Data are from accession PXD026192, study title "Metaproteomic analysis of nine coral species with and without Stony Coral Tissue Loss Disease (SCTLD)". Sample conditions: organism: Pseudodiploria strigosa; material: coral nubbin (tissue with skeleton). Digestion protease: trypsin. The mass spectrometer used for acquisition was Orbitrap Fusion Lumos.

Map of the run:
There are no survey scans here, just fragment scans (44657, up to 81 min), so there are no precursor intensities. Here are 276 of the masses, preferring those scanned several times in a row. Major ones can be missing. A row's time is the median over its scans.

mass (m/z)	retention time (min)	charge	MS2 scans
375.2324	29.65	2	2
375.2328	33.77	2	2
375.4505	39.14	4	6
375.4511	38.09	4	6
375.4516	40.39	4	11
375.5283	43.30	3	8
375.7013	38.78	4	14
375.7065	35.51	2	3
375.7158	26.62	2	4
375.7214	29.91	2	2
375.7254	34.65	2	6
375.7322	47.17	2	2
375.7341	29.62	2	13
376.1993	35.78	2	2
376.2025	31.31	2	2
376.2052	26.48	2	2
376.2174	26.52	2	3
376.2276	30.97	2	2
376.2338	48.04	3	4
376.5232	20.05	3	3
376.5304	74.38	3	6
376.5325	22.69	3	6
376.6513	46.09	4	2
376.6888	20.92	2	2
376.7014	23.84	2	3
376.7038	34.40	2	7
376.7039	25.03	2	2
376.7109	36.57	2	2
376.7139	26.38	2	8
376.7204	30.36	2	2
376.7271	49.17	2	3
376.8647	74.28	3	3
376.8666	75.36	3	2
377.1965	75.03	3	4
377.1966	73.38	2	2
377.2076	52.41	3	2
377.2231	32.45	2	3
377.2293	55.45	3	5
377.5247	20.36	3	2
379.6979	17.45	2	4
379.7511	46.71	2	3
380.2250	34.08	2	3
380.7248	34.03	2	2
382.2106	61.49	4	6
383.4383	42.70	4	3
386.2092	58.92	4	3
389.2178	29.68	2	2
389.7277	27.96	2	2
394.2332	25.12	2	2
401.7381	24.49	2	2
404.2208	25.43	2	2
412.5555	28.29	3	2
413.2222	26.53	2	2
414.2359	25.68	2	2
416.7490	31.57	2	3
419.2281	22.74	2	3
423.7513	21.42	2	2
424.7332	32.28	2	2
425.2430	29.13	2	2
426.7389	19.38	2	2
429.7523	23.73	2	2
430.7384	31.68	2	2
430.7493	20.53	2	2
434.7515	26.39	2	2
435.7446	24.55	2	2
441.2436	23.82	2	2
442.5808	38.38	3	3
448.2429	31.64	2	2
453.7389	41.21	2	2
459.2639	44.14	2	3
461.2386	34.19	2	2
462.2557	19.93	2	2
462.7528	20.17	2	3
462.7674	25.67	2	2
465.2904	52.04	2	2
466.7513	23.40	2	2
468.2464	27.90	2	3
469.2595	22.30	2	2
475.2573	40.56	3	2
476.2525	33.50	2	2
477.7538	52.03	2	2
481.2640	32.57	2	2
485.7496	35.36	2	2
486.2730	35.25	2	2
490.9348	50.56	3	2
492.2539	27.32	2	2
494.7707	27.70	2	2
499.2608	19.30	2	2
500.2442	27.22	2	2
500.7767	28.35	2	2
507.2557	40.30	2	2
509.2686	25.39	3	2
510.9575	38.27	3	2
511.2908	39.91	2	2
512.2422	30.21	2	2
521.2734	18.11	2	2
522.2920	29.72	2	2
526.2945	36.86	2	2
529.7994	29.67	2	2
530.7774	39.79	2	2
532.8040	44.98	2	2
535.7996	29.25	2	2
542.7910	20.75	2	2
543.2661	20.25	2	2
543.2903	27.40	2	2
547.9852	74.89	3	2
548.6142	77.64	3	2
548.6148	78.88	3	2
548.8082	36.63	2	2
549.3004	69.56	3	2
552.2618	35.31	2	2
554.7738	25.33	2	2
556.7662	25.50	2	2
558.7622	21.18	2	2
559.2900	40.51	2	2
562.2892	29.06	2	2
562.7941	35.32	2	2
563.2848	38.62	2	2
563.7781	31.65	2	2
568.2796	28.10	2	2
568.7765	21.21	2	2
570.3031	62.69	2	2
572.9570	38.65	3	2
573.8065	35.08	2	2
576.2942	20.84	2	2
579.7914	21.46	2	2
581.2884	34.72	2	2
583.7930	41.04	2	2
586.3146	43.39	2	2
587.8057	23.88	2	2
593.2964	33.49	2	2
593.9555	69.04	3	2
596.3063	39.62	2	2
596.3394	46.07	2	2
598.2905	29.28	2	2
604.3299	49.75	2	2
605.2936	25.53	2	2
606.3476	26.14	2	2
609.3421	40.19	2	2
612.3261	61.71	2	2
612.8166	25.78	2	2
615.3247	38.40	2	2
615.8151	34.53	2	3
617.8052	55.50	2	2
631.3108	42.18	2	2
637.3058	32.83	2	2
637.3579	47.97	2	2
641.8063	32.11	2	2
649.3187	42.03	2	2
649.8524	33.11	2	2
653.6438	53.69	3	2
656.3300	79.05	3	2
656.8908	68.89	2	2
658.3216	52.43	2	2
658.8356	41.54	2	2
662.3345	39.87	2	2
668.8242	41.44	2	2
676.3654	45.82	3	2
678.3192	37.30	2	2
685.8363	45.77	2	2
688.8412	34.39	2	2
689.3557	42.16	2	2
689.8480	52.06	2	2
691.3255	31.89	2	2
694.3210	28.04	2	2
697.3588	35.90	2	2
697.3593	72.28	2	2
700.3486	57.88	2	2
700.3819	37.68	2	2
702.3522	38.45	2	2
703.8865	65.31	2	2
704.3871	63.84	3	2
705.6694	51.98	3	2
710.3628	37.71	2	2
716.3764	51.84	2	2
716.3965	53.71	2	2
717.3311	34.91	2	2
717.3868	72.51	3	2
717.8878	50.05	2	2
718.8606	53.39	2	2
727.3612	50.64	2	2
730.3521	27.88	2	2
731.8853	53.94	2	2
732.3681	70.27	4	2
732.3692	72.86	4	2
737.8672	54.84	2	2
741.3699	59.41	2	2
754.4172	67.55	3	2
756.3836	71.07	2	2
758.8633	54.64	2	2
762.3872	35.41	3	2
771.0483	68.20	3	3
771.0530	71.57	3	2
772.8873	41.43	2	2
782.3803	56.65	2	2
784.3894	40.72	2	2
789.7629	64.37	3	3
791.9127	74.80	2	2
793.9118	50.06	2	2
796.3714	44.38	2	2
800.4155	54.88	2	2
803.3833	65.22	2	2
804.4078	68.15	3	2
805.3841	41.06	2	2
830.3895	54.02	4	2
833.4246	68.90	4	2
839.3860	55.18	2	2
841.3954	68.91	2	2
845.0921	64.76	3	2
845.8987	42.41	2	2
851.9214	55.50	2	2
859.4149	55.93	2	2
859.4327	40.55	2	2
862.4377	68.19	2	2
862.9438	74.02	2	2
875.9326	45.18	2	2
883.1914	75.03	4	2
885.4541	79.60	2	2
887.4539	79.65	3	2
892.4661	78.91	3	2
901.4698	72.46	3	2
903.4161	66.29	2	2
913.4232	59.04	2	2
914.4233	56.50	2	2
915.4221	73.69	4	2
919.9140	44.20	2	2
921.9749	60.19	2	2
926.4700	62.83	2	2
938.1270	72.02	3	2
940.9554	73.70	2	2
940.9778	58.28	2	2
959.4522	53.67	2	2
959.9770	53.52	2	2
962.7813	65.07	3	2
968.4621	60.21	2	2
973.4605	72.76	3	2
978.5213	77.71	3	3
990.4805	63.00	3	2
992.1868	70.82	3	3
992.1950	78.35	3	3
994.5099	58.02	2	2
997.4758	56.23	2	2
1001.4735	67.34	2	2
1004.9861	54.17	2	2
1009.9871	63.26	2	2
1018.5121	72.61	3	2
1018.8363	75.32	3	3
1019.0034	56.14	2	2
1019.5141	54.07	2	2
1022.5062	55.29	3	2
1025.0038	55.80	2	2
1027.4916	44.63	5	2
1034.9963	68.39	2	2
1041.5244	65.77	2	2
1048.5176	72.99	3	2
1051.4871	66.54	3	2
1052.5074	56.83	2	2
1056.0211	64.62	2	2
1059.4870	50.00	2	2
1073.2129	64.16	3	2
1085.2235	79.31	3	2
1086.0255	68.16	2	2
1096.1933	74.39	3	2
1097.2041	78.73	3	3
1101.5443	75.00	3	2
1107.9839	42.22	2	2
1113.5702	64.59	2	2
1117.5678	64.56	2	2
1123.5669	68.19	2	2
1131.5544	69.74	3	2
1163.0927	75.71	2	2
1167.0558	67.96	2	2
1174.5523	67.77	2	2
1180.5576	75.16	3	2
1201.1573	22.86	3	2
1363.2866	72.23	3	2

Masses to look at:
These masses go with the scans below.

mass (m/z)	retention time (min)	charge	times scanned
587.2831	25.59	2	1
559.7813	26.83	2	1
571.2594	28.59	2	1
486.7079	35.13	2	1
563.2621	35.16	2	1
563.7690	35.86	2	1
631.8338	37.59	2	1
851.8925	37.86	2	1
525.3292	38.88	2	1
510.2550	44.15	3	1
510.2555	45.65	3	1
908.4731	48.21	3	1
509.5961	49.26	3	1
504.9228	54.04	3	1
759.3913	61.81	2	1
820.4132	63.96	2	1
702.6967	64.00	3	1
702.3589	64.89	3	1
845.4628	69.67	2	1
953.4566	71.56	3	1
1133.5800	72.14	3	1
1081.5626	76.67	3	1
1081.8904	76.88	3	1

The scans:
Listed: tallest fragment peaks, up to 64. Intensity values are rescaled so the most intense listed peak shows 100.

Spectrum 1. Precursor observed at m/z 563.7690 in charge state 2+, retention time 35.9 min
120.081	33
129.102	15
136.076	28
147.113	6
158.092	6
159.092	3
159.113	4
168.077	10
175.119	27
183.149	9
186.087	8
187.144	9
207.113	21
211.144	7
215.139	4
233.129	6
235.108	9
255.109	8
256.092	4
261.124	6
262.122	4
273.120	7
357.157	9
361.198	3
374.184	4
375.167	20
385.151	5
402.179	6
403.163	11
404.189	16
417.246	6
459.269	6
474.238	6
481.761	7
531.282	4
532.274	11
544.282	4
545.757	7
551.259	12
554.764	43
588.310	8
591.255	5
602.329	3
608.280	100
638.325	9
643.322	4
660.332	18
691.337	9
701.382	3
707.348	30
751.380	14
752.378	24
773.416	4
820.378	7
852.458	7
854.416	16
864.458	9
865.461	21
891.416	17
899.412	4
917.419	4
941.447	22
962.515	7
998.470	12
Interpretation: AYAEAQMWR picked at isotope +1
ID confidence: 0.75
Alternative assignments: other, probability 0.25
Matched peaks:
120.081	33 (?)
129.102	15 (?)
136.076	28 (immonium Y)
147.113	6 (?)
158.092	6 (y1-NH3)
159.092	3 (immonium W)
159.113	4 (?)
168.077	10 (?)
175.119	27 (y1)
183.149	9 (?)
186.087	8 (?)
187.144	9 (?)
207.113	21 (a2)
211.144	7 (?)
215.139	4 (?)
233.129	6 (?)
235.108	9 (b2)
255.109	8 (?)
256.092	4 (?)
261.124	6 (?)
262.122	4 (?)
273.120	7 (?)
357.157	9 (?)
361.198	3 (y2)
374.184	4 (?)
375.167	20 (?)
385.151	5 (?)
402.179	6 (y6-NH3++)
403.163	11 (?)
404.189	16 (?)
417.246	6 (?)
459.269	6 (?)
474.238	6 (?)
481.761	7 (?)
531.282	4 (?)
532.274	11 (?)
544.282	4 (?)
545.757	7 (?)
551.259	12 (?)
554.764	43 (?)
588.310	8 (?)
591.255	5 (?)
602.329	3 (?)
608.280	100 (?)
638.325	9 (?)
643.322	4 (?)
660.332	18 (?)
691.337	9 (y5)
701.382	3 (?)
707.348	30 (?)
751.380	14 (?)
752.378	24 (?)
773.416	4 (?)
820.378	7 (y6)
852.458	7 (?)
854.416	16 (?)
864.458	9 (?)
865.461	21 (?)
891.416	17 (y7)
899.412	4 (?)
917.419	4 (?)
941.447	22 (?)
962.515	7 (?)
998.470	12 (?)

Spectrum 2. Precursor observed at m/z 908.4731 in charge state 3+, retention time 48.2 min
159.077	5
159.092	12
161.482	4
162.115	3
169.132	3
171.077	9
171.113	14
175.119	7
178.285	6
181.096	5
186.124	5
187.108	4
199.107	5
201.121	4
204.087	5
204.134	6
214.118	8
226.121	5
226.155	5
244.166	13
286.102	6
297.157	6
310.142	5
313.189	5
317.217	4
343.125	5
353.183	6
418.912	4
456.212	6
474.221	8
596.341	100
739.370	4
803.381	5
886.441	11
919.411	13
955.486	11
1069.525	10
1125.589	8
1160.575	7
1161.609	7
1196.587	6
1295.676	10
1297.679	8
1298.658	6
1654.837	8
Interpretation: LGTSDPLTTQQAIEAKNPFDPPSAPK
ID confidence: 0.90
Matched peaks:
159.077	5 (int(GT))
159.092	12 (?)
161.482	4 (?)
162.115	3 (?)
169.132	3 (?)
171.077	9 (?)
171.113	14 (b2)
175.119	7 (?)
178.285	6 (?)
181.096	5 (?)
186.124	5 (?)
187.108	4 (?)
199.107	5 (?)
201.121	4 (?)
204.087	5 (?)
204.134	6 (?)
214.118	8 (?)
226.121	5 (?)
226.155	5 (y2-H2O)
244.166	13 (y2)
286.102	6 (?)
297.157	6 (?)
310.142	5 (int(DPP))
313.189	5 (int(QAI))
317.217	4 (?)
343.125	5 (?)
353.183	6 (int(PPSA))
418.912	4 (?)
456.212	6 (b5-H2O)
474.221	8 (b5)
596.341	100 (y6)
739.370	4 (?)
803.381	5 (?)
886.441	11 (b9)
919.411	13 (?)
955.486	11 (y9)
1069.525	10 (y10)
1125.589	8 (y21++)
1160.575	7 (?)
1161.609	7 (?)
1196.587	6 (b12-NH3)
1295.676	10 (?)
1297.679	8 (?)
1298.658	6 (?)
1654.837	8 (b16)

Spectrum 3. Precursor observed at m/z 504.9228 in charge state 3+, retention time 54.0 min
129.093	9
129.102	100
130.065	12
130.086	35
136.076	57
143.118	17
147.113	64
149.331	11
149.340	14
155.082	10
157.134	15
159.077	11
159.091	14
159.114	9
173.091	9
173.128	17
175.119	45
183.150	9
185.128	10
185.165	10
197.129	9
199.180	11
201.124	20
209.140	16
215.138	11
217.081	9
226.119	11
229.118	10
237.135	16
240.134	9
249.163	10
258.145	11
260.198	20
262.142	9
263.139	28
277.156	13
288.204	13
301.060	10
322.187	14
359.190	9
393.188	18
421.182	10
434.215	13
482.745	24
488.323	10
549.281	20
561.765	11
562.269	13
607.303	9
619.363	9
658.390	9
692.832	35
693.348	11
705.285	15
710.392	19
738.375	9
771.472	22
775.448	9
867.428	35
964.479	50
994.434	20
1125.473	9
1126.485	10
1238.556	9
Interpretation: KPADHPPYSEMIK
ID confidence: 0.99
Matched peaks:
129.093	9 (?)
129.102	100 (y1-H2O)
130.065	12 (?)
130.086	35 (y1-NH3)
136.076	57 (immonium Y)
143.118	17 (?)
147.113	64 (y1)
149.331	11 (?)
149.340	14 (?)
155.082	10 (?)
157.134	15 (?)
159.077	11 (?)
159.091	14 (?)
159.114	9 (?)
173.091	9 (?)
173.128	17 (?)
175.119	45 (?)
183.150	9 (?)
185.128	10 (?)
185.165	10 (?)
197.129	9 (?)
199.180	11 (?)
201.124	20 (?)
209.140	16 (?)
215.138	11 (?)
217.081	9 (?)
226.119	11 (?)
229.118	10 (?)
237.135	16 (?)
240.134	9 (?)
249.163	10 (?)
258.145	11 (?)
260.198	20 (y2)
262.142	9 (?)
263.139	28 (?)
277.156	13 (?)
288.204	13 (?)
301.060	10 (?)
322.187	14 (?)
359.190	9 (?)
393.188	18 (?)
421.182	10 (int(PADH))
434.215	13 (y7++)
482.745	24 (y8++)
488.323	10 (?)
549.281	20 (b5)
561.765	11 (b10++)
562.269	13 (b10++ iso1)
607.303	9 (?)
619.363	9 (?)
658.390	9 (?)
692.832	35 (y12++)
693.348	11 (?)
705.285	15 (?)
710.392	19 (?)
738.375	9 (?)
771.472	22 (?)
775.448	9 (?)
867.428	35 (y7)
964.479	50 (y8)
994.434	20 (?)
1125.473	9 (?)
1126.485	10 (?)
1238.556	9 (?)

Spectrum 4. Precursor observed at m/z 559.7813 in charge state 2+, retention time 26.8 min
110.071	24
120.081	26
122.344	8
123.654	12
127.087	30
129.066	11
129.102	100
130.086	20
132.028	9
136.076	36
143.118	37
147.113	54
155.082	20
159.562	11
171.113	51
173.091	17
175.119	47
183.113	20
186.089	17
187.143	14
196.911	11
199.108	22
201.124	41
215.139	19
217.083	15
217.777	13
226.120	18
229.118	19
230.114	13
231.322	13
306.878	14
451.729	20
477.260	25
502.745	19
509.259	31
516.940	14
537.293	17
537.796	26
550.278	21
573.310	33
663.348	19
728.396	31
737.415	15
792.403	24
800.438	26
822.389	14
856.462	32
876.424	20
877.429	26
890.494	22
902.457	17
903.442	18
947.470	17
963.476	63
Interpretation: none found

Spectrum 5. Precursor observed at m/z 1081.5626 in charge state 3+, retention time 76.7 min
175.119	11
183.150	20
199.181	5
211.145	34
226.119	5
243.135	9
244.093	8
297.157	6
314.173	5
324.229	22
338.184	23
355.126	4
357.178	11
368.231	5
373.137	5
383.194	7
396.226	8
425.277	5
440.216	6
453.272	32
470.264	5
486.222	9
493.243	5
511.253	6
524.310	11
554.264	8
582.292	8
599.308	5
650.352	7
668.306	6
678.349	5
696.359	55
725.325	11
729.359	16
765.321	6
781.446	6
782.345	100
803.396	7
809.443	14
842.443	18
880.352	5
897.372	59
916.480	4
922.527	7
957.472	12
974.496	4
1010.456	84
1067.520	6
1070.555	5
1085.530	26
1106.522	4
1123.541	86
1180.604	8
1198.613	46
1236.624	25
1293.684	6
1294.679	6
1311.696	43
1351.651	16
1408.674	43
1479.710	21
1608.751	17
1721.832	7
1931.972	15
Interpretation: AGPAVDAFIEQLVPLLEAGDIIIDGGNSEYR
ID confidence: 0.95
Alternative assignments: AGPAVDAFIEQVLPLLEAGDIIIDGGNSEYR, probability 0.05
Matched peaks (top candidate):
175.119	11 (y1)
183.150	20 (int(PL-CO))
199.181	5 (?)
211.145	34 (int(PL))
226.119	5 (b3)
243.135	9 (int(IE))
244.093	8 (int(AGD))
297.157	6 (b4)
314.173	5 (int(LEA))
324.229	22 (int(PLL))
338.184	23 (y2)
355.126	4 (?)
357.178	11 (int(AVDA))
368.231	5 (a5)
373.137	5 (int(EAGD))
383.194	7 (int(PAVD))
396.226	8 (b5)
425.277	5 (?)
440.216	6 (?)
453.272	32 (int(PLLE))
470.264	5 (int(EQLV))
486.222	9 (?)
493.243	5 (b6-H2O)
511.253	6 (b6)
524.310	11 (int(PLLEA))
554.264	8 (y4)
582.292	8 (b7)
599.308	5 (?)
650.352	7 (?)
668.306	6 (y5)
678.349	5 (?)
696.359	55 (?)
725.325	11 (y6)
729.359	16 (b8)
765.321	6 (y7-NH3)
781.446	6 (?)
782.345	100 (y7)
803.396	7 (?)
809.443	14 (?)
842.443	18 (b9)
880.352	5 (y8-NH3)
897.372	59 (y8)
916.480	4 (?)
922.527	7 (?)
957.472	12 (?)
974.496	4 (?)
1010.456	84 (y9)
1067.520	6 (?)
1070.555	5 (?)
1085.530	26 (?)
1106.522	4 (y10-NH3)
1123.541	86 (y10)
1180.604	8 (?)
1198.613	46 (?)
1236.624	25 (y11)
1293.684	6 (b13-H2O)
1294.679	6 (b13-NH3)
1311.696	43 (b13)
1351.651	16 (y12)
1408.674	43 (y13)
1479.710	21 (y14)
1608.751	17 (y15)
1721.832	7 (y16)
1931.972	15 (y18)

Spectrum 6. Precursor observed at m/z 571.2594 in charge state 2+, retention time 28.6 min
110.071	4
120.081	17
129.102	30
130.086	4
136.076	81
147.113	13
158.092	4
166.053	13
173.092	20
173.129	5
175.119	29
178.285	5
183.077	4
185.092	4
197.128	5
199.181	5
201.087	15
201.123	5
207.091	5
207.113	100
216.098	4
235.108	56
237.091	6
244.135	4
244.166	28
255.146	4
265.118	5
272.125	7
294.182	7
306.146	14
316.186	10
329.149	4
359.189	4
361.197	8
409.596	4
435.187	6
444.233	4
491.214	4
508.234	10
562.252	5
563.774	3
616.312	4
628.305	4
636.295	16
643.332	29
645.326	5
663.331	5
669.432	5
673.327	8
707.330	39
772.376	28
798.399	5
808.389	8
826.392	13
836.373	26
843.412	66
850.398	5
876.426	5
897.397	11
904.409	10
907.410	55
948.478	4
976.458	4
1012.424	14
Interpretation: AYAEAQM(ox)WR
ID confidence: 0.99
Matched peaks:
110.071	4 (?)
120.081	17 (?)
129.102	30 (?)
130.086	4 (?)
136.076	81 (immonium Y)
147.113	13 (?)
158.092	4 (y1-NH3)
166.053	13 (?)
173.092	20 (int(AE-CO))
173.129	5 (?)
175.119	29 (y1)
178.285	5 (?)
183.077	4 (int(AE-H2O))
185.092	4 (?)
197.128	5 (?)
199.181	5 (?)
201.087	15 (int(AE))
201.123	5 (?)
207.091	5 (?)
207.113	100 (a2)
216.098	4 (?)
235.108	56 (b2)
237.091	6 (?)
244.135	4 (?)
244.166	28 (?)
255.146	4 (?)
265.118	5 (?)
272.125	7 (int(AEA))
294.182	7 (?)
306.146	14 (b3)
316.186	10 (?)
329.149	4 (?)
359.189	4 (?)
361.197	8 (y2)
409.596	4 (?)
435.187	6 (b4)
444.233	4 (y3-CH4SO)
491.214	4 (?)
508.234	10 (y3)
562.252	5 (precursor-H2O++)
563.774	3 (?)
616.312	4 (?)
628.305	4 (?)
636.295	16 (y4)
643.332	29 (y5-CH4SO)
645.326	5 (?)
663.331	5 (?)
669.432	5 (?)
673.327	8 (?)
707.330	39 (y5)
772.376	28 (y6-CH4SO)
798.399	5 (?)
808.389	8 (?)
826.392	13 (?)
836.373	26 (y6)
843.412	66 (y7-CH4SO)
850.398	5 (?)
876.426	5 (?)
897.397	11 (?)
904.409	10 (?)
907.410	55 (y7)
948.478	4 (?)
976.458	4 (?)
1012.424	14 (?)

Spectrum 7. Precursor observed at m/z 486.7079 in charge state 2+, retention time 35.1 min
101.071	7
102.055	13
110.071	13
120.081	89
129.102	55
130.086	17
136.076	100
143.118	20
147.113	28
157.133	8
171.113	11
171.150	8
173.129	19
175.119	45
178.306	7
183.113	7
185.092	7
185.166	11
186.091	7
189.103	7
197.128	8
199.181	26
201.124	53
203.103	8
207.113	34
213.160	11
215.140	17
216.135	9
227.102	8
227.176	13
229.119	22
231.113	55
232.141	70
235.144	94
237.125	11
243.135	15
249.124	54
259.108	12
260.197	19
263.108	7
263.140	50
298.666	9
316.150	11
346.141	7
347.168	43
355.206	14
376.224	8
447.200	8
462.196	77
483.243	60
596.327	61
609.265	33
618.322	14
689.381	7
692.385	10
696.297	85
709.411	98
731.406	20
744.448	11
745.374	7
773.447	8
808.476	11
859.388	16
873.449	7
Interpretation: EFSFDDGR
ID confidence: 0.99
Matched peaks:
101.071	7 (?)
102.055	13 (a1)
110.071	13 (?)
120.081	89 (immonium F)
129.102	55 (?)
130.086	17 (?)
136.076	100 (?)
143.118	20 (?)
147.113	28 (?)
157.133	8 (?)
171.113	11 (?)
171.150	8 (?)
173.129	19 (?)
175.119	45 (y1)
178.306	7 (?)
183.113	7 (?)
185.092	7 (?)
185.166	11 (?)
186.091	7 (?)
189.103	7 (?)
197.128	8 (?)
199.181	26 (?)
201.124	53 (?)
203.103	8 (?)
207.113	34 (?)
213.160	11 (?)
215.140	17 (?)
216.135	9 (?)
227.102	8 (?)
227.176	13 (?)
229.119	22 (?)
231.113	55 (?)
232.141	70 (y2)
235.144	94 (?)
237.125	11 (?)
243.135	15 (?)
249.124	54 (a2)
259.108	12 (b2-H2O)
260.197	19 (?)
263.108	7 (?)
263.140	50 (?)
298.666	9 (?)
316.150	11 (?)
346.141	7 (b3-H2O)
347.168	43 (y3)
355.206	14 (?)
376.224	8 (?)
447.200	8 (?)
462.196	77 (y4)
483.243	60 (?)
596.327	61 (?)
609.265	33 (y5)
618.322	14 (?)
689.381	7 (?)
692.385	10 (?)
696.297	85 (y6)
709.411	98 (?)
731.406	20 (?)
744.448	11 (?)
745.374	7 (?)
773.447	8 (?)
808.476	11 (?)
859.388	16 (?)
873.449	7 (?)
Probably mixed in: YVILGNHR, charge 2, m/z 486.28; its peaks: b2 263.140, b3 376.224, y4 483.243, y5 596.327, y6 709.411, y7 808.476

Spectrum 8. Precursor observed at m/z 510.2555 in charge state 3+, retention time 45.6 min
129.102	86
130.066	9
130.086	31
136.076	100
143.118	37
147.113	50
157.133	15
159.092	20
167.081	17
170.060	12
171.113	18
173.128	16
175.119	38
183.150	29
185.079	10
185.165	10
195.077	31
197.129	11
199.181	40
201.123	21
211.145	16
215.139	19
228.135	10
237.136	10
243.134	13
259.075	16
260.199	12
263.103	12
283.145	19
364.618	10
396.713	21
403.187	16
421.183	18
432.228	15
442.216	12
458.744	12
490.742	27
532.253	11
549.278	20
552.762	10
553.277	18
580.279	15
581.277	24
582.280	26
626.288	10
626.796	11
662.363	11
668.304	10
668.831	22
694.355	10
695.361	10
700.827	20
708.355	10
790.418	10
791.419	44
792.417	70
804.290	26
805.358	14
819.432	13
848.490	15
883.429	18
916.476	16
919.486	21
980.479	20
Against scan 3, the neutral mass is about 16.00 Da heavier. The peaks in common include that scan's b5, y1 and y2. Moved by the same mass, divided by the ion's charge: scan 3's y7 to 883.429, y7++ to 442.216, y8 to 980.479, y8++ to 490.742, y12++ to 700.827.
Interpretation: KPADHPPYSEM(ox)IK
ID confidence: 0.90
Matched peaks:
129.102	86 (y1-H2O)
130.066	9 (?)
130.086	31 (y1-NH3)
136.076	100 (immonium Y)
143.118	37 (?)
147.113	50 (y1)
157.133	15 (?)
159.092	20 (?)
167.081	17 (?)
170.060	12 (?)
171.113	18 (?)
173.128	16 (?)
175.119	38 (?)
183.150	29 (?)
185.079	10 (?)
185.165	10 (?)
195.077	31 (?)
197.129	11 (?)
199.181	40 (?)
201.123	21 (?)
211.145	16 (?)
215.139	19 (?)
228.135	10 (?)
237.136	10 (?)
243.134	13 (?)
259.075	16 (?)
260.199	12 (y2)
263.103	12 (?)
283.145	19 (?)
364.618	10 (?)
396.713	21 (?)
403.187	16 (?)
421.183	18 (int(PADH))
432.228	15 (?)
442.216	12 (y7++)
458.744	12 (y8-CH4SO++)
490.742	27 (y8++)
532.253	11 (b5-NH3)
549.278	20 (b5)
552.762	10 (b10-H2O++)
553.277	18 (?)
580.279	15 (?)
581.277	24 (?)
582.280	26 (?)
626.288	10 (?)
626.796	11 (?)
662.363	11 (?)
668.304	10 (?)
668.831	22 (y12-CH4SO++)
694.355	10 (?)
695.361	10 (?)
700.827	20 (y12++)
708.355	10 (?)
790.418	10 (?)
791.419	44 (?)
792.417	70 (?)
804.290	26 (?)
805.358	14 (?)
819.432	13 (?)
848.490	15 (?)
883.429	18 (y7)
916.476	16 (y8-CH4SO)
919.486	21 (?)
980.479	20 (y8)

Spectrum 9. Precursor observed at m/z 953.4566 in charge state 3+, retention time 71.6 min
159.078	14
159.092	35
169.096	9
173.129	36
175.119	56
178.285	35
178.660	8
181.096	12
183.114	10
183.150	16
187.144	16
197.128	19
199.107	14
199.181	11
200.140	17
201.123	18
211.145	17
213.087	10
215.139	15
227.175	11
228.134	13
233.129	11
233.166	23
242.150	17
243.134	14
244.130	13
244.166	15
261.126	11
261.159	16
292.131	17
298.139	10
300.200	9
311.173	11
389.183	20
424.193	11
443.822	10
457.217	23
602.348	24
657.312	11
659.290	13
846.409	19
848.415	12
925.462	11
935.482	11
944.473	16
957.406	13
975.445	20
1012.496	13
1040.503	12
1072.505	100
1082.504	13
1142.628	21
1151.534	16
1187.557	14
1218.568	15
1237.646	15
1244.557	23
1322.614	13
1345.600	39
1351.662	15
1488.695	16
Interpretation: none found

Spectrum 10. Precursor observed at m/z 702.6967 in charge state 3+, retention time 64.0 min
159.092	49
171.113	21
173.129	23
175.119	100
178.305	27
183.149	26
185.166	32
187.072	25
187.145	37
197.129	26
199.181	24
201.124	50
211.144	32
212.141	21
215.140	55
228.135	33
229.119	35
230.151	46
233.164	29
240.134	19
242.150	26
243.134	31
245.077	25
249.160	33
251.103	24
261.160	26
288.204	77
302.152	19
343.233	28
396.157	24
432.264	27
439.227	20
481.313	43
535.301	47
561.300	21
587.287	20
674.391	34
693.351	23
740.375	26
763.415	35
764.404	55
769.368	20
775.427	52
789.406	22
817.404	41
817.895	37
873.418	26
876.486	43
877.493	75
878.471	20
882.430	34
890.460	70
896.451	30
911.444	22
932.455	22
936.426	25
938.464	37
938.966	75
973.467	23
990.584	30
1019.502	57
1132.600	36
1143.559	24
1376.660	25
Interpretation: TKLESGLDELEDTLEREK picked at isotope +1
ID confidence: 0.99
Matched peaks:
159.092	49 (?)
171.113	21 (?)
173.129	23 (?)
175.119	100 (?)
178.305	27 (?)
183.149	26 (?)
185.166	32 (?)
187.072	25 (?)
187.145	37 (?)
197.129	26 (?)
199.181	24 (?)
201.124	50 (?)
211.144	32 (?)
212.141	21 (b2-H2O)
215.140	55 (?)
228.135	33 (?)
229.119	35 (?)
230.151	46 (b2)
233.164	29 (?)
240.134	19 (?)
242.150	26 (?)
243.134	31 (?)
245.077	25 (?)
249.160	33 (?)
251.103	24 (?)
261.160	26 (?)
288.204	77 (?)
302.152	19 (?)
343.233	28 (b3)
396.157	24 (?)
432.264	27 (y3)
439.227	20 (?)
481.313	43 (?)
535.301	47 (?)
561.300	21 (y4)
587.287	20 (?)
674.391	34 (y5)
693.351	23 (?)
740.375	26 (?)
763.415	35 (?)
764.404	55 (?)
769.368	20 (?)
775.427	52 (y6)
789.406	22 (?)
817.404	41 (y14++)
817.895	37 (?)
873.418	26 (y7-NH3)
876.486	43 (?)
877.493	75 (?)
878.471	20 (?)
882.430	34 (?)
890.460	70 (y7)
896.451	30 (?)
911.444	22 (?)
932.455	22 (?)
936.426	25 (?)
938.464	37 (y16++)
938.966	75 (y16++ iso1)
973.467	23 (b9)
990.584	30 (?)
1019.502	57 (y8)
1132.600	36 (y9)
1143.559	24 (?)
1376.660	25 (y11)

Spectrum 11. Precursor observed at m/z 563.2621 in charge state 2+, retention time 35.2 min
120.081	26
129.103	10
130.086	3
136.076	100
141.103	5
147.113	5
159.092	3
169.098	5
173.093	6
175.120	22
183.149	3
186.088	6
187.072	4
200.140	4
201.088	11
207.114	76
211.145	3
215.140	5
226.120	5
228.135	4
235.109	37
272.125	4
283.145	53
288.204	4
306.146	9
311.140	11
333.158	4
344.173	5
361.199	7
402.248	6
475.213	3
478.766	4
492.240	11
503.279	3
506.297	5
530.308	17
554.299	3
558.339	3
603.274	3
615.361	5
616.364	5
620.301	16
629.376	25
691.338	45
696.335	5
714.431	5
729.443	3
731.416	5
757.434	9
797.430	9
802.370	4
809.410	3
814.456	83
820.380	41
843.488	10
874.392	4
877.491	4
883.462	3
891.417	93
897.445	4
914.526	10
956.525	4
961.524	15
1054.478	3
Against scan 6, this peptide measures about 15.99 Da lighter. Recurring here: that scan's b2, b3, y1 and y2. Shifted by that mass: scan 6's y3 to 492.240, y4 to 620.301, y5 to 691.338, y6 to 820.380, y7 to 891.417.
Interpretation: AYAEAQMWR
ID confidence: 0.99
Matched peaks:
120.081	26 (?)
129.103	10 (?)
130.086	3 (?)
136.076	100 (immonium Y)
141.103	5 (?)
147.113	5 (?)
159.092	3 (immonium W)
169.098	5 (?)
173.093	6 (int(AE-CO))
175.120	22 (y1)
183.149	3 (?)
186.088	6 (?)
187.072	4 (?)
200.140	4 (?)
201.088	11 (int(AE))
207.114	76 (a2)
211.145	3 (?)
215.140	5 (?)
226.120	5 (?)
228.135	4 (?)
235.109	37 (b2)
272.125	4 (int(AEA))
283.145	53 (?)
288.204	4 (?)
306.146	9 (b3)
311.140	11 (?)
333.158	4 (?)
344.173	5 (y2-NH3)
361.199	7 (y2)
402.248	6 (?)
475.213	3 (y3-NH3)
478.766	4 (?)
492.240	11 (y3)
503.279	3 (?)
506.297	5 (?)
530.308	17 (?)
554.299	3 (?)
558.339	3 (?)
603.274	3 (y4-NH3)
615.361	5 (?)
616.364	5 (?)
620.301	16 (y4)
629.376	25 (?)
691.338	45 (y5)
696.335	5 (?)
714.431	5 (?)
729.443	3 (?)
731.416	5 (?)
757.434	9 (?)
797.430	9 (?)
802.370	4 (y6-H2O)
809.410	3 (?)
814.456	83 (?)
820.380	41 (y6)
843.488	10 (?)
874.392	4 (y7-NH3)
877.491	4 (?)
883.462	3 (?)
891.417	93 (y7)
897.445	4 (?)
914.526	10 (?)
956.525	4 (?)
961.524	15 (?)
1054.478	3 (y8)

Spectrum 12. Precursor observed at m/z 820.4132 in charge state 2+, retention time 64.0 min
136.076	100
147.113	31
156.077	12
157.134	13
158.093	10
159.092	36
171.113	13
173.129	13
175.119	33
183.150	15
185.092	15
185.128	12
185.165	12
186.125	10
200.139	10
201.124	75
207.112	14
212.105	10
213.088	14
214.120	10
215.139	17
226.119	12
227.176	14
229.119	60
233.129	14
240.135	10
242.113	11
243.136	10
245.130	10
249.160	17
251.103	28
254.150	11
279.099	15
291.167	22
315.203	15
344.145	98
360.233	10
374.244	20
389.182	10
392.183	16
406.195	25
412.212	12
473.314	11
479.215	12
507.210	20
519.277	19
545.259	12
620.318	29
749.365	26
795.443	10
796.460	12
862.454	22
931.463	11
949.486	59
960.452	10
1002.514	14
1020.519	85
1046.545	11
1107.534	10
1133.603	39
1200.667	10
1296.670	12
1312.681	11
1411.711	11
Interpretation: DLDYLASLETLDSGK
ID confidence: 0.90
Matched peaks:
136.076	100 (immonium Y)
147.113	31 (y1)
156.077	12 (?)
157.134	13 (int(LA-CO))
158.093	10 (?)
159.092	36 (?)
171.113	13 (?)
173.129	13 (?)
175.119	33 (?)
183.150	15 (?)
185.092	15 (?)
185.128	12 (int(LA))
185.165	12 (?)
186.125	10 (y2-H2O)
200.139	10 (?)
201.124	75 (a2)
207.112	14 (?)
212.105	10 (?)
213.088	14 (?)
214.120	10 (?)
215.139	17 (int(TL))
226.119	12 (?)
227.176	14 (?)
229.119	60 (b2)
233.129	14 (?)
240.135	10 (?)
242.113	11 (?)
243.136	10 (int(LE))
245.130	10 (?)
249.160	17 (?)
251.103	28 (int(DY-CO))
254.150	11 (?)
279.099	15 (int(DY))
291.167	22 (y3)
315.203	15 (?)
344.145	98 (b3)
360.233	10 (?)
374.244	20 (?)
389.182	10 (?)
392.183	16 (int(LDY))
406.195	25 (y4)
412.212	12 (?)
473.314	11 (?)
479.215	12 (a4)
507.210	20 (b4)
519.277	19 (y5)
545.259	12 (?)
620.318	29 (y6)
749.365	26 (y7)
795.443	10 (?)
796.460	12 (?)
862.454	22 (y8)
931.463	11 (y9-H2O)
949.486	59 (y9)
960.452	10 (?)
1002.514	14 (y10-H2O)
1020.519	85 (y10)
1046.545	11 (?)
1107.534	10 (?)
1133.603	39 (y11)
1200.667	10 (?)
1296.670	12 (y12)
1312.681	11 (?)
1411.711	11 (y13)

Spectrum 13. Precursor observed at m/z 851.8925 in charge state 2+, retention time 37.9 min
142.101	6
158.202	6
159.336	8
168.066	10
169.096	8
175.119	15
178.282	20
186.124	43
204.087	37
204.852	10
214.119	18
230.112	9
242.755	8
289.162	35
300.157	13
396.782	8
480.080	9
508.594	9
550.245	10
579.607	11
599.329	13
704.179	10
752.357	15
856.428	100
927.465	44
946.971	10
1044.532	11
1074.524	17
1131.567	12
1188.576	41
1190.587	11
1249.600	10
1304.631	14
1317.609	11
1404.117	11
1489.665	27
Interpretation: NVGDEGGFAPNIQDNR
ID confidence: 0.99
Matched peaks:
142.101	6 (?)
158.202	6 (?)
159.336	8 (?)
168.066	10 (?)
169.096	8 (int(AP))
175.119	15 (y1)
178.282	20 (?)
186.124	43 (a2)
204.087	37 (?)
204.852	10 (?)
214.119	18 (b2)
230.112	9 (?)
242.755	8 (?)
289.162	35 (y2)
300.157	13 (?)
396.782	8 (?)
480.080	9 (?)
508.594	9 (?)
550.245	10 (?)
579.607	11 (?)
599.329	13 (?)
704.179	10 (?)
752.357	15 (?)
856.428	100 (y7)
927.465	44 (y8)
946.971	10 (?)
1044.532	11 (?)
1074.524	17 (?)
1131.567	12 (?)
1188.576	41 (y11)
1190.587	11 (?)
1249.600	10 (?)
1304.631	14 (?)
1317.609	11 (y12)
1404.117	11 (?)
1489.665	27 (y14)

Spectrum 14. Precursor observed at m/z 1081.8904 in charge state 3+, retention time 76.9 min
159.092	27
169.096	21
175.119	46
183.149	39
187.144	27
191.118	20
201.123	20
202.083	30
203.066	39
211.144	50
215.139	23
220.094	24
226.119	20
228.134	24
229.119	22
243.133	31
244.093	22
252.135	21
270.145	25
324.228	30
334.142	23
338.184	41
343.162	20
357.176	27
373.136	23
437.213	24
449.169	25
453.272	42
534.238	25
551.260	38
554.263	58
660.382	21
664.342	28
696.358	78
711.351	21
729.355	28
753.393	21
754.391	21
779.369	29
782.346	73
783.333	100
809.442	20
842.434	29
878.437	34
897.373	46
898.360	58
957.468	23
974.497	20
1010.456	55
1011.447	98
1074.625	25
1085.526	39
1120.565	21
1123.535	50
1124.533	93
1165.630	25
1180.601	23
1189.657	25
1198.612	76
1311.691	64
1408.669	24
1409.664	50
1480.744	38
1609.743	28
Compared with scan 5, the neutral mass is about 0.98 Da heavier. Recurring here: scan 5's b3, b8, b9, b13, y1, y2 and y4. Moved by the same mass: that scan's y7 to 783.333, y8 to 898.360, y9 to 1011.447, y10 to 1124.533, y13 to 1409.664.
Interpretation: AGPAVDAFIEQLVPLLEAGDIIIDGGN(deam)SEYR
ID confidence: 0.80
Alternative assignments: other, probability 0.20
Matched peaks:
159.092	27 (?)
169.096	21 (?)
175.119	46 (y1)
183.149	39 (?)
187.144	27 (?)
191.118	20 (?)
201.123	20 (?)
202.083	30 (?)
203.066	39 (?)
211.144	50 (?)
215.139	23 (?)
220.094	24 (?)
226.119	20 (b3)
228.134	24 (?)
229.119	22 (?)
243.133	31 (?)
244.093	22 (int(AGD))
252.135	21 (?)
270.145	25 (?)
324.228	30 (int(PLL))
334.142	23 (int(DAF))
338.184	41 (y2)
343.162	20 (int(IDGG))
357.176	27 (int(AVDA))
373.136	23 (int(EAGD))
437.213	24 (?)
449.169	25 (?)
453.272	42 (int(PLLE))
534.238	25 (?)
551.260	38 (?)
554.263	58 (y4)
660.382	21 (?)
664.342	28 (?)
696.358	78 (?)
711.351	21 (b8-H2O)
729.355	28 (b8)
753.393	21 (?)
754.391	21 (?)
779.369	29 (?)
782.346	73 (?)
783.333	100 (y7)
809.442	20 (?)
842.434	29 (b9)
878.437	34 (?)
897.373	46 (?)
898.360	58 (y8)
957.468	23 (?)
974.497	20 (?)
1010.456	55 (?)
1011.447	98 (y9)
1074.625	25 (?)
1085.526	39 (?)
1120.565	21 (?)
1123.535	50 (?)
1124.533	93 (y10)
1165.630	25 (?)
1180.601	23 (?)
1189.657	25 (?)
1198.612	76 (?)
1311.691	64 (b13)
1408.669	24 (?)
1409.664	50 (y13)
1480.744	38 (?)
1609.743	28 (y15)

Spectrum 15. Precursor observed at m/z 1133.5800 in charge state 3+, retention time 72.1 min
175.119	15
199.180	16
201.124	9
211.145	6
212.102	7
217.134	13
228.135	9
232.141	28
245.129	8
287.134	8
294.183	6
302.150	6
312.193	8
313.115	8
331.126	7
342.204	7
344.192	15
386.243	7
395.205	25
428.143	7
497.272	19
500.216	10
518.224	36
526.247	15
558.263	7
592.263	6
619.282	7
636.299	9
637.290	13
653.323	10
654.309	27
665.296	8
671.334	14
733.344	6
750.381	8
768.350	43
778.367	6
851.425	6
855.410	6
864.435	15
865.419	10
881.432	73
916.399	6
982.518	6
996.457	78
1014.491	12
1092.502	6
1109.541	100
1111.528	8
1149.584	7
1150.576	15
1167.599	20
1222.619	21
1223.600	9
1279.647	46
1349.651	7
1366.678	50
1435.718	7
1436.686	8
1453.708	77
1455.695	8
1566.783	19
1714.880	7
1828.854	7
Interpretation: no reliable match

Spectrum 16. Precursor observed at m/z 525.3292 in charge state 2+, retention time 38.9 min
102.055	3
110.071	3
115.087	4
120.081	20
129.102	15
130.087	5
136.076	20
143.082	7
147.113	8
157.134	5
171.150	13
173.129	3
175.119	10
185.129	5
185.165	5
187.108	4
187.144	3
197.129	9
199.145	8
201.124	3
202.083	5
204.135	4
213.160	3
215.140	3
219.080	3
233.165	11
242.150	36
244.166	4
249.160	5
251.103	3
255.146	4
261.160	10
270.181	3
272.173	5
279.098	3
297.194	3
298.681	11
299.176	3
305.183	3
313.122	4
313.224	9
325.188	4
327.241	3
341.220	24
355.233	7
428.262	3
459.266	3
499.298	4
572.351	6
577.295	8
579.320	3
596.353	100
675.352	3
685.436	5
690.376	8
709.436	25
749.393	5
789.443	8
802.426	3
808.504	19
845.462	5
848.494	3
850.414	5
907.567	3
Interpretation: AAVVIPAGVPR
ID confidence: 0.99
Matched peaks:
102.055	3 (?)
110.071	3 (?)
115.087	4 (a2)
120.081	20 (?)
129.102	15 (?)
130.087	5 (?)
136.076	20 (?)
143.082	7 (b2)
147.113	8 (?)
157.134	5 (?)
171.150	13 (int(VV-CO))
173.129	3 (?)
175.119	10 (y1)
185.129	5 (?)
185.165	5 (int(VI-CO))
187.108	4 (?)
187.144	3 (?)
197.129	9 (int(VP))
199.145	8 (int(VV))
201.124	3 (?)
202.083	5 (?)
204.135	4 (?)
213.160	3 (int(VI))
215.140	3 (?)
219.080	3 (?)
233.165	11 (?)
242.150	36 (b3)
244.166	4 (?)
249.160	5 (?)
251.103	3 (?)
255.146	4 (y2-NH3)
261.160	10 (?)
270.181	3 (int(AVV))
272.173	5 (y2)
279.098	3 (?)
297.194	3 (?)
298.681	11 (y6++)
299.176	3 (?)
305.183	3 (?)
313.122	4 (?)
313.224	9 (a4)
325.188	4 (int(PAGV))
327.241	3 (?)
341.220	24 (b4)
355.233	7 (?)
428.262	3 (y4)
459.266	3 (?)
499.298	4 (y5)
572.351	6 (?)
577.295	8 (?)
579.320	3 (y6-NH3)
596.353	100 (y6)
675.352	3 (?)
685.436	5 (?)
690.376	8 (?)
709.436	25 (y7)
749.393	5 (?)
789.443	8 (?)
802.426	3 (?)
808.504	19 (y8)
845.462	5 (?)
848.494	3 (?)
850.414	5 (?)
907.567	3 (y9)

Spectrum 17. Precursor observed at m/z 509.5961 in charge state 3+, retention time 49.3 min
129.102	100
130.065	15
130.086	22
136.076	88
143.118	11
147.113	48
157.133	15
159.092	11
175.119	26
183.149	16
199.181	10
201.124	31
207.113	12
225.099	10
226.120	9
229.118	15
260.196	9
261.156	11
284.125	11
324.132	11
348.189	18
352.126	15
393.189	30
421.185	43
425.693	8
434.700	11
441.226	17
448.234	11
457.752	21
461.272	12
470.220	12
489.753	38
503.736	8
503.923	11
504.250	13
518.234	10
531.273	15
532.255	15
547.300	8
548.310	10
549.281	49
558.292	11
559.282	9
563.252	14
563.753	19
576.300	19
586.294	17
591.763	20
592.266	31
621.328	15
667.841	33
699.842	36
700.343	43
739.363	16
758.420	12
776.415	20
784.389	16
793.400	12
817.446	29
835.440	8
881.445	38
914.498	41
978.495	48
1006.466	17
Relative to scan 3, the neutral mass is about 14.02 Da heavier. The peaks in common include scan 3's b5, y1 and y2. Moved by the same mass, divided by the ion's charge: that scan's y7 to 881.445, y7++ to 441.226, y8 to 978.495, y8++ to 489.753, y12++ to 699.842.
Interpretation: KPADHPPYSE(me)MIK
ID confidence: 0.80
Alternative assignments: other, probability 0.20
Matched peaks:
129.102	100 (y1-H2O)
130.065	15 (?)
130.086	22 (y1-NH3)
136.076	88 (immonium Y)
143.118	11 (?)
147.113	48 (y1)
157.133	15 (?)
159.092	11 (?)
175.119	26 (?)
183.149	16 (?)
199.181	10 (?)
201.124	31 (?)
207.113	12 (?)
225.099	10 (?)
226.120	9 (?)
229.118	15 (?)
260.196	9 (y2)
261.156	11 (?)
284.125	11 (int(PAD))
324.132	11 (int(ADH))
348.189	18 (?)
352.126	15 (?)
393.189	30 (?)
421.185	43 (int(PADH))
425.693	8 (?)
434.700	11 (?)
441.226	17 (y7++)
448.234	11 (?)
457.752	21 (?)
461.272	12 (?)
470.220	12 (?)
489.753	38 (y8++)
503.736	8 (?)
503.923	11 (precursor-NH3+++)
504.250	13 (?)
518.234	10 (int(PADHP))
531.273	15 (b5-H2O)
532.255	15 (b5-NH3)
547.300	8 (?)
548.310	10 (?)
549.281	49 (b5)
558.292	11 (?)
559.282	9 (?)
563.252	14 (?)
563.753	19 (?)
576.300	19 (?)
586.294	17 (?)
591.763	20 (?)
592.266	31 (?)
621.328	15 (y5)
667.841	33 (?)
699.842	36 (y12++)
700.343	43 (y12++ iso1)
739.363	16 (?)
758.420	12 (?)
776.415	20 (?)
784.389	16 (y6)
793.400	12 (?)
817.446	29 (?)
835.440	8 (?)
881.445	38 (y7)
914.498	41 (?)
978.495	48 (y8)
1006.466	17 (?)

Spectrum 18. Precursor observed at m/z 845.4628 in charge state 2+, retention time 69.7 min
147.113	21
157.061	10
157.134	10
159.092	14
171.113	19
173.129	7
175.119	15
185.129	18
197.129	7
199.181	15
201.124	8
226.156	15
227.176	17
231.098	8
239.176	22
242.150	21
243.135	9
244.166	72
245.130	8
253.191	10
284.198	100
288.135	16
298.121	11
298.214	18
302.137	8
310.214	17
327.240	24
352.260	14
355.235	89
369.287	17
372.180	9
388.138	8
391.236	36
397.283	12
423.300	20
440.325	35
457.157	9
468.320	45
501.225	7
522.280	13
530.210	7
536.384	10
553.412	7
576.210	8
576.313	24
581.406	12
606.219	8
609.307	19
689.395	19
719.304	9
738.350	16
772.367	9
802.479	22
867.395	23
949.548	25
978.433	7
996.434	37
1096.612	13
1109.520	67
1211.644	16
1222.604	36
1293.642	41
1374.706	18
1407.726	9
Interpretation: LGLLAILEEESMFPK
ID confidence: 0.99
Matched peaks:
147.113	21 (y1)
157.061	10 (?)
157.134	10 (int(LA-CO))
159.092	14 (?)
171.113	19 (b2)
173.129	7 (?)
175.119	15 (?)
185.129	18 (int(LA))
197.129	7 (?)
199.181	15 (int(LL-CO))
201.124	8 (?)
226.156	15 (y2-H2O)
227.176	17 (int(LL))
231.098	8 (?)
239.176	22 (?)
242.150	21 (?)
243.135	9 (int(LE))
244.166	72 (y2)
245.130	8 (int(FP))
253.191	10 (?)
284.198	100 (b3)
288.135	16 (?)
298.121	11 (?)
298.214	18 (int(LLA))
302.137	8 (?)
310.214	17 (?)
327.240	24 (?)
352.260	14 (?)
355.235	89 (int(GLLA))
369.287	17 (a4)
372.180	9 (int(LEE))
388.138	8 (int(EEE))
391.236	36 (y3)
397.283	12 (b4)
423.300	20 (?)
440.325	35 (a5)
457.157	9 (?)
468.320	45 (b5)
501.225	7 (?)
522.280	13 (y4)
530.210	7 (?)
536.384	10 (?)
553.412	7 (a6)
576.210	8 (?)
576.313	24 (?)
581.406	12 (b6)
606.219	8 (?)
609.307	19 (y5)
689.395	19 (?)
719.304	9 (?)
738.350	16 (y6)
772.367	9 (?)
802.479	22 (?)
867.395	23 (y7)
949.548	25 (?)
978.433	7 (y8-H2O)
996.434	37 (y8)
1096.612	13 (?)
1109.520	67 (y9)
1211.644	16 (?)
1222.604	36 (y10)
1293.642	41 (y11)
1374.706	18 (?)
1407.726	9 (?)

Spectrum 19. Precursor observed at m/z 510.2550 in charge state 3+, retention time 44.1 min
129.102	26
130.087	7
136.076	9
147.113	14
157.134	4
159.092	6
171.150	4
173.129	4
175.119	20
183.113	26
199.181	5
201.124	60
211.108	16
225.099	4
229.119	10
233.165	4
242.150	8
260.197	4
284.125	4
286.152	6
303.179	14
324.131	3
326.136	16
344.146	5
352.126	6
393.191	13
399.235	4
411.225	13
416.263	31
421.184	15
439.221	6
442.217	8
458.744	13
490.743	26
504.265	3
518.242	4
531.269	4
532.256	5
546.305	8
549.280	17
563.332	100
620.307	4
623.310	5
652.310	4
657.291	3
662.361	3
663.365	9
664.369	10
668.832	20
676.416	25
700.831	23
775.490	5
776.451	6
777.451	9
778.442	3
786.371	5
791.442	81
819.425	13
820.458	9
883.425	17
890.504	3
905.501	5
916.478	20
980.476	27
The same precursor as scan 8, but 2 min earlier. Shared peaks include scan 8's b5, y1, y2, y7, y7++, y8, y8++ and y12++.
Interpretation: KPADHPPYSEM(ox)IK
ID confidence: 0.99
Matched peaks:
129.102	26 (y1-H2O)
130.087	7 (y1-NH3)
136.076	9 (immonium Y)
147.113	14 (y1)
157.134	4 (?)
159.092	6 (?)
171.150	4 (?)
173.129	4 (?)
175.119	20 (?)
183.113	26 (?)
199.181	5 (?)
201.124	60 (?)
211.108	16 (?)
225.099	4 (?)
229.119	10 (?)
233.165	4 (?)
242.150	8 (?)
260.197	4 (y2)
284.125	4 (int(PAD))
286.152	6 (?)
303.179	14 (?)
324.131	3 (int(ADH))
326.136	16 (?)
344.146	5 (?)
352.126	6 (?)
393.191	13 (?)
399.235	4 (?)
411.225	13 (?)
416.263	31 (?)
421.184	15 (int(PADH))
439.221	6 (?)
442.217	8 (y7++)
458.744	13 (y8-CH4SO++)
490.743	26 (y8++)
504.265	3 (?)
518.242	4 (?)
531.269	4 (b5-H2O)
532.256	5 (b5-NH3)
546.305	8 (?)
549.280	17 (b5)
563.332	100 (?)
620.307	4 (y11-CH4SO++)
623.310	5 (y5)
652.310	4 (y11++)
657.291	3 (?)
662.361	3 (?)
663.365	9 (?)
664.369	10 (?)
668.832	20 (y12-CH4SO++)
676.416	25 (?)
700.831	23 (y12++)
775.490	5 (?)
776.451	6 (?)
777.451	9 (?)
778.442	3 (?)
786.371	5 (y6)
791.442	81 (?)
819.425	13 (y7-CH4SO)
820.458	9 (?)
883.425	17 (y7)
890.504	3 (?)
905.501	5 (?)
916.478	20 (y8-CH4SO)
980.476	27 (y8)

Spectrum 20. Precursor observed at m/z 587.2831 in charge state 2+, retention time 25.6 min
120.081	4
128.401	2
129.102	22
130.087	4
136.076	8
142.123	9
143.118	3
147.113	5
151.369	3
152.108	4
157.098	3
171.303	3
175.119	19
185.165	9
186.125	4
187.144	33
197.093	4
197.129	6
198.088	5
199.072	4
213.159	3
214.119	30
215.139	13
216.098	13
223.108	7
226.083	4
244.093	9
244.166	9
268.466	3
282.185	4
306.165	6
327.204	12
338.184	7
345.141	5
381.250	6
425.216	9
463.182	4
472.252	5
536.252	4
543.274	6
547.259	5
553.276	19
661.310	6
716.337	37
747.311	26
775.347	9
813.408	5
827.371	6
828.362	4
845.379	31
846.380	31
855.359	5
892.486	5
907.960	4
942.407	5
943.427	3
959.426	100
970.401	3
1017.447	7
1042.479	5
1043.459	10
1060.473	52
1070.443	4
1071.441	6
Interpretation: ITNEYQSYR
ID confidence: 0.99
Matched peaks:
120.081	4 (?)
128.401	2 (?)
129.102	22 (?)
130.087	4 (?)
136.076	8 (immonium Y)
142.123	9 (?)
143.118	3 (?)
147.113	5 (?)
151.369	3 (?)
152.108	4 (?)
157.098	3 (?)
171.303	3 (?)
175.119	19 (y1)
185.165	9 (?)
186.125	4 (?)
187.144	33 (a2)
197.093	4 (?)
197.129	6 (b2-H2O)
198.088	5 (int(TN-H2O))
199.072	4 (?)
213.159	3 (?)
214.119	30 (?)
215.139	13 (b2)
216.098	13 (int(TN))
223.108	7 (?)
226.083	4 (int(NE-H2O))
244.093	9 (int(NE))
244.166	9 (?)
268.466	3 (?)
282.185	4 (?)
306.165	6 (?)
327.204	12 (?)
338.184	7 (y2)
345.141	5 (int(TNE))
381.250	6 (?)
425.216	9 (y3)
463.182	4 (?)
472.252	5 (?)
536.252	4 (y4-NH3)
543.274	6 (?)
547.259	5 (?)
553.276	19 (y4)
661.310	6 (?)
716.337	37 (y5)
747.311	26 (?)
775.347	9 (?)
813.408	5 (?)
827.371	6 (y6-H2O)
828.362	4 (y6-NH3)
845.379	31 (y6)
846.380	31 (y6 iso1)
855.359	5 (?)
892.486	5 (?)
907.960	4 (?)
942.407	5 (y7-NH3)
943.427	3 (?)
959.426	100 (y7)
970.401	3 (?)
1017.447	7 (?)
1042.479	5 (?)
1043.459	10 (y8-NH3)
1060.473	52 (y8)
1070.443	4 (?)
1071.441	6 (?)

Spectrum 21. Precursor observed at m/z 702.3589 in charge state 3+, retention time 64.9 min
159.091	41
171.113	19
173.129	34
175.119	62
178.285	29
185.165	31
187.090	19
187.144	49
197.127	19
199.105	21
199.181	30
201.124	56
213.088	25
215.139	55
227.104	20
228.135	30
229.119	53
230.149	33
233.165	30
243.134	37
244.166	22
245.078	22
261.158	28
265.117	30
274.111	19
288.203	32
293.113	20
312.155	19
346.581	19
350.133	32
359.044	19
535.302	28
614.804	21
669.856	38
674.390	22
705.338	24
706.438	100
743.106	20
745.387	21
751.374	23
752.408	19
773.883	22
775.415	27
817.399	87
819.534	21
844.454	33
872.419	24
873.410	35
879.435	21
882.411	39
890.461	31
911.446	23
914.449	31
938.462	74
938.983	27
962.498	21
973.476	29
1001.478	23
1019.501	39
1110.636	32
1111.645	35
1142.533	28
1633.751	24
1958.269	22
Interpretation: TKLESGLDELEDTLEREK
ID confidence: 0.98
Matched peaks:
159.091	41 (?)
171.113	19 (?)
173.129	34 (?)
175.119	62 (?)
178.285	29 (?)
185.165	31 (?)
187.090	19 (?)
187.144	49 (?)
197.127	19 (?)
199.105	21 (?)
199.181	30 (?)
201.124	56 (?)
213.088	25 (?)
215.139	55 (?)
227.104	20 (?)
228.135	30 (?)
229.119	53 (?)
230.149	33 (b2)
233.165	30 (?)
243.134	37 (?)
244.166	22 (?)
245.078	22 (?)
261.158	28 (?)
265.117	30 (?)
274.111	19 (?)
288.203	32 (?)
293.113	20 (?)
312.155	19 (?)
346.581	19 (?)
350.133	32 (?)
359.044	19 (?)
535.302	28 (?)
614.804	21 (?)
669.856	38 (?)
674.390	22 (y5)
705.338	24 (?)
706.438	100 (?)
743.106	20 (?)
745.387	21 (?)
751.374	23 (?)
752.408	19 (?)
773.883	22 (y13++)
775.415	27 (?)
817.399	87 (y14++)
819.534	21 (?)
844.454	33 (b8)
872.419	24 (?)
873.410	35 (y15-NH3++)
879.435	21 (?)
882.411	39 (?)
890.461	31 (y7)
911.446	23 (?)
914.449	31 (?)
938.462	74 (y16++)
938.983	27 (?)
962.498	21 (?)
973.476	29 (b9)
1001.478	23 (y8-H2O)
1019.501	39 (y8)
1110.636	32 (?)
1111.645	35 (?)
1142.533	28 (?)
1633.751	24 (?)
1958.269	22 (?)

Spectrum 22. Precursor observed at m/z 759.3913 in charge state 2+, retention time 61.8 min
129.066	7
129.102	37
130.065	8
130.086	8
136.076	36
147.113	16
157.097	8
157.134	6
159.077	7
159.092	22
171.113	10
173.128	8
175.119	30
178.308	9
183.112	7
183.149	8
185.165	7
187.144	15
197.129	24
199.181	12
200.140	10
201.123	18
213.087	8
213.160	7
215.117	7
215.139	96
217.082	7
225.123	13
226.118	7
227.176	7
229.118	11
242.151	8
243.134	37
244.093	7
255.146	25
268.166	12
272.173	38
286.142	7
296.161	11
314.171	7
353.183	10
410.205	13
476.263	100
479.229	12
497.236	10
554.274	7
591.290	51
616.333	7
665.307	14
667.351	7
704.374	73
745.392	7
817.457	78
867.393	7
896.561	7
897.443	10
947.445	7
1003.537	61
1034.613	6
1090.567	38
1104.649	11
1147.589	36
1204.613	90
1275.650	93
Interpretation: ELAGGSWLLDGFPR
ID confidence: 0.99
Matched peaks:
129.066	7 (int(AG))
129.102	37 (?)
130.065	8 (?)
130.086	8 (?)
136.076	36 (?)
147.113	16 (?)
157.097	8 (?)
157.134	6 (?)
159.077	7 (?)
159.092	22 (immonium W)
171.113	10 (?)
173.128	8 (?)
175.119	30 (y1)
178.308	9 (?)
183.112	7 (?)
183.149	8 (?)
185.165	7 (?)
187.144	15 (?)
197.129	24 (?)
199.181	12 (int(LL-CO))
200.140	10 (?)
201.123	18 (int(LD-CO))
213.087	8 (?)
213.160	7 (?)
215.117	7 (?)
215.139	96 (a2)
217.082	7 (?)
225.123	13 (b2-H2O)
226.118	7 (?)
227.176	7 (int(LL))
229.118	11 (int(LD))
242.151	8 (int(LAG))
243.134	37 (b2)
244.093	7 (?)
255.146	25 (y2-NH3)
268.166	12 (?)
272.173	38 (y2)
286.142	7 (int(LDG))
296.161	11 (b3-H2O)
314.171	7 (b3)
353.183	10 (b4-H2O)
410.205	13 (b5-H2O)
476.263	100 (y4)
479.229	12 (?)
497.236	10 (b6-H2O)
554.274	7 (?)
591.290	51 (y5)
616.333	7 (?)
665.307	14 (?)
667.351	7 (?)
704.374	73 (y6)
745.392	7 (?)
817.457	78 (y7)
867.393	7 (?)
896.561	7 (?)
897.443	10 (?)
947.445	7 (?)
1003.537	61 (y8)
1034.613	6 (?)
1090.567	38 (y9)
1104.649	11 (?)
1147.589	36 (y10)
1204.613	90 (y11)
1275.650	93 (y12)

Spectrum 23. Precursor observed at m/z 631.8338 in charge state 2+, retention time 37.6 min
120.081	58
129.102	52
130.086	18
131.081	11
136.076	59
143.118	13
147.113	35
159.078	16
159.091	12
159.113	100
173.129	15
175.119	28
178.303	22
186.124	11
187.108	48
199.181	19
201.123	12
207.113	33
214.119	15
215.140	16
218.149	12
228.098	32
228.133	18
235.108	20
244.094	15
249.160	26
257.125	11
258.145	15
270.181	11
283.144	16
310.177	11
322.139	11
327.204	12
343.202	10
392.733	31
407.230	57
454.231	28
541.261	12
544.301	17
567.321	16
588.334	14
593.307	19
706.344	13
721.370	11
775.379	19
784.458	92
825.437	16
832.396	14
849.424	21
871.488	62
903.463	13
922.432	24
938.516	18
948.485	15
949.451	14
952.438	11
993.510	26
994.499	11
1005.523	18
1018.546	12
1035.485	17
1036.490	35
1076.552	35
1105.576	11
Interpretation: SVAGVQQWPYK
ID confidence: 0.99
Matched peaks:
120.081	58 (?)
129.102	52 (y1-H2O)
130.086	18 (y1-NH3)
131.081	11 (?)
136.076	59 (immonium Y)
143.118	13 (?)
147.113	35 (y1)
159.078	16 (?)
159.091	12 (immonium W)
159.113	100 (a2)
173.129	15 (?)
175.119	28 (?)
178.303	22 (?)
186.124	11 (?)
187.108	48 (b2)
199.181	19 (?)
201.123	12 (?)
207.113	33 (?)
214.119	15 (?)
215.140	16 (?)
218.149	12 (?)
228.098	32 (?)
228.133	18 (int(VAG))
235.108	20 (?)
244.094	15 (?)
249.160	26 (?)
257.125	11 (?)
258.145	15 (b3)
270.181	11 (?)
283.144	16 (?)
310.177	11 (y2)
322.139	11 (?)
327.204	12 (int(VAGV))
343.202	10 (?)
392.733	31 (?)
407.230	57 (y3)
454.231	28 (?)
541.261	12 (?)
544.301	17 (?)
567.321	16 (?)
588.334	14 (?)
593.307	19 (y4)
706.344	13 (?)
721.370	11 (y5)
775.379	19 (?)
784.458	92 (?)
825.437	16 (?)
832.396	14 (y6-NH3)
849.424	21 (y6)
871.488	62 (?)
903.463	13 (?)
922.432	24 (?)
938.516	18 (?)
948.485	15 (y7)
949.451	14 (?)
952.438	11 (?)
993.510	26 (?)
994.499	11 (?)
1005.523	18 (y8)
1018.546	12 (?)
1035.485	17 (?)
1036.490	35 (?)
1076.552	35 (y9)
1105.576	11 (?)

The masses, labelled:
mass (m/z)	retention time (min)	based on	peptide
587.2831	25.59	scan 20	ITNEYQSYR
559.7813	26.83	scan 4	unknown
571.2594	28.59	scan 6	AYAEAQM(ox)WR
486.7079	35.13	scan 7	EFSFDDGR
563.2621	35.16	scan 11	AYAEAQMWR
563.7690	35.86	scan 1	AYAEAQMWR picked at isotope +1 (uncertain)
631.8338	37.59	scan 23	SVAGVQQWPYK
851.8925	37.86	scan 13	NVGDEGGFAPNIQDNR
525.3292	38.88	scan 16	AAVVIPAGVPR
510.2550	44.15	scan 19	KPADHPPYSEM(ox)IK
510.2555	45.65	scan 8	KPADHPPYSEM(ox)IK
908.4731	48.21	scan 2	LGTSDPLTTQQAIEAKNPFDPPSAPK
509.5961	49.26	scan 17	KPADHPPYSE(me)MIK (uncertain)
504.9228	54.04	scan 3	KPADHPPYSEMIK
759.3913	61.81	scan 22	ELAGGSWLLDGFPR
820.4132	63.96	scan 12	DLDYLASLETLDSGK
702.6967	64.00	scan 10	TKLESGLDELEDTLEREK picked at isotope +1
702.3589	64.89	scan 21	TKLESGLDELEDTLEREK
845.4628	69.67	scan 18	LGLLAILEEESMFPK
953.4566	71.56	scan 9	unknown
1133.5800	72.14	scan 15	unknown
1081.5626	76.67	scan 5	AGPAVDAFIEQLVPLLEAGDIIIDGGNSEYR
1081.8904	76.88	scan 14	AGPAVDAFIEQLVPLLEAGDIIIDGGN(deam)SEYR (uncertain)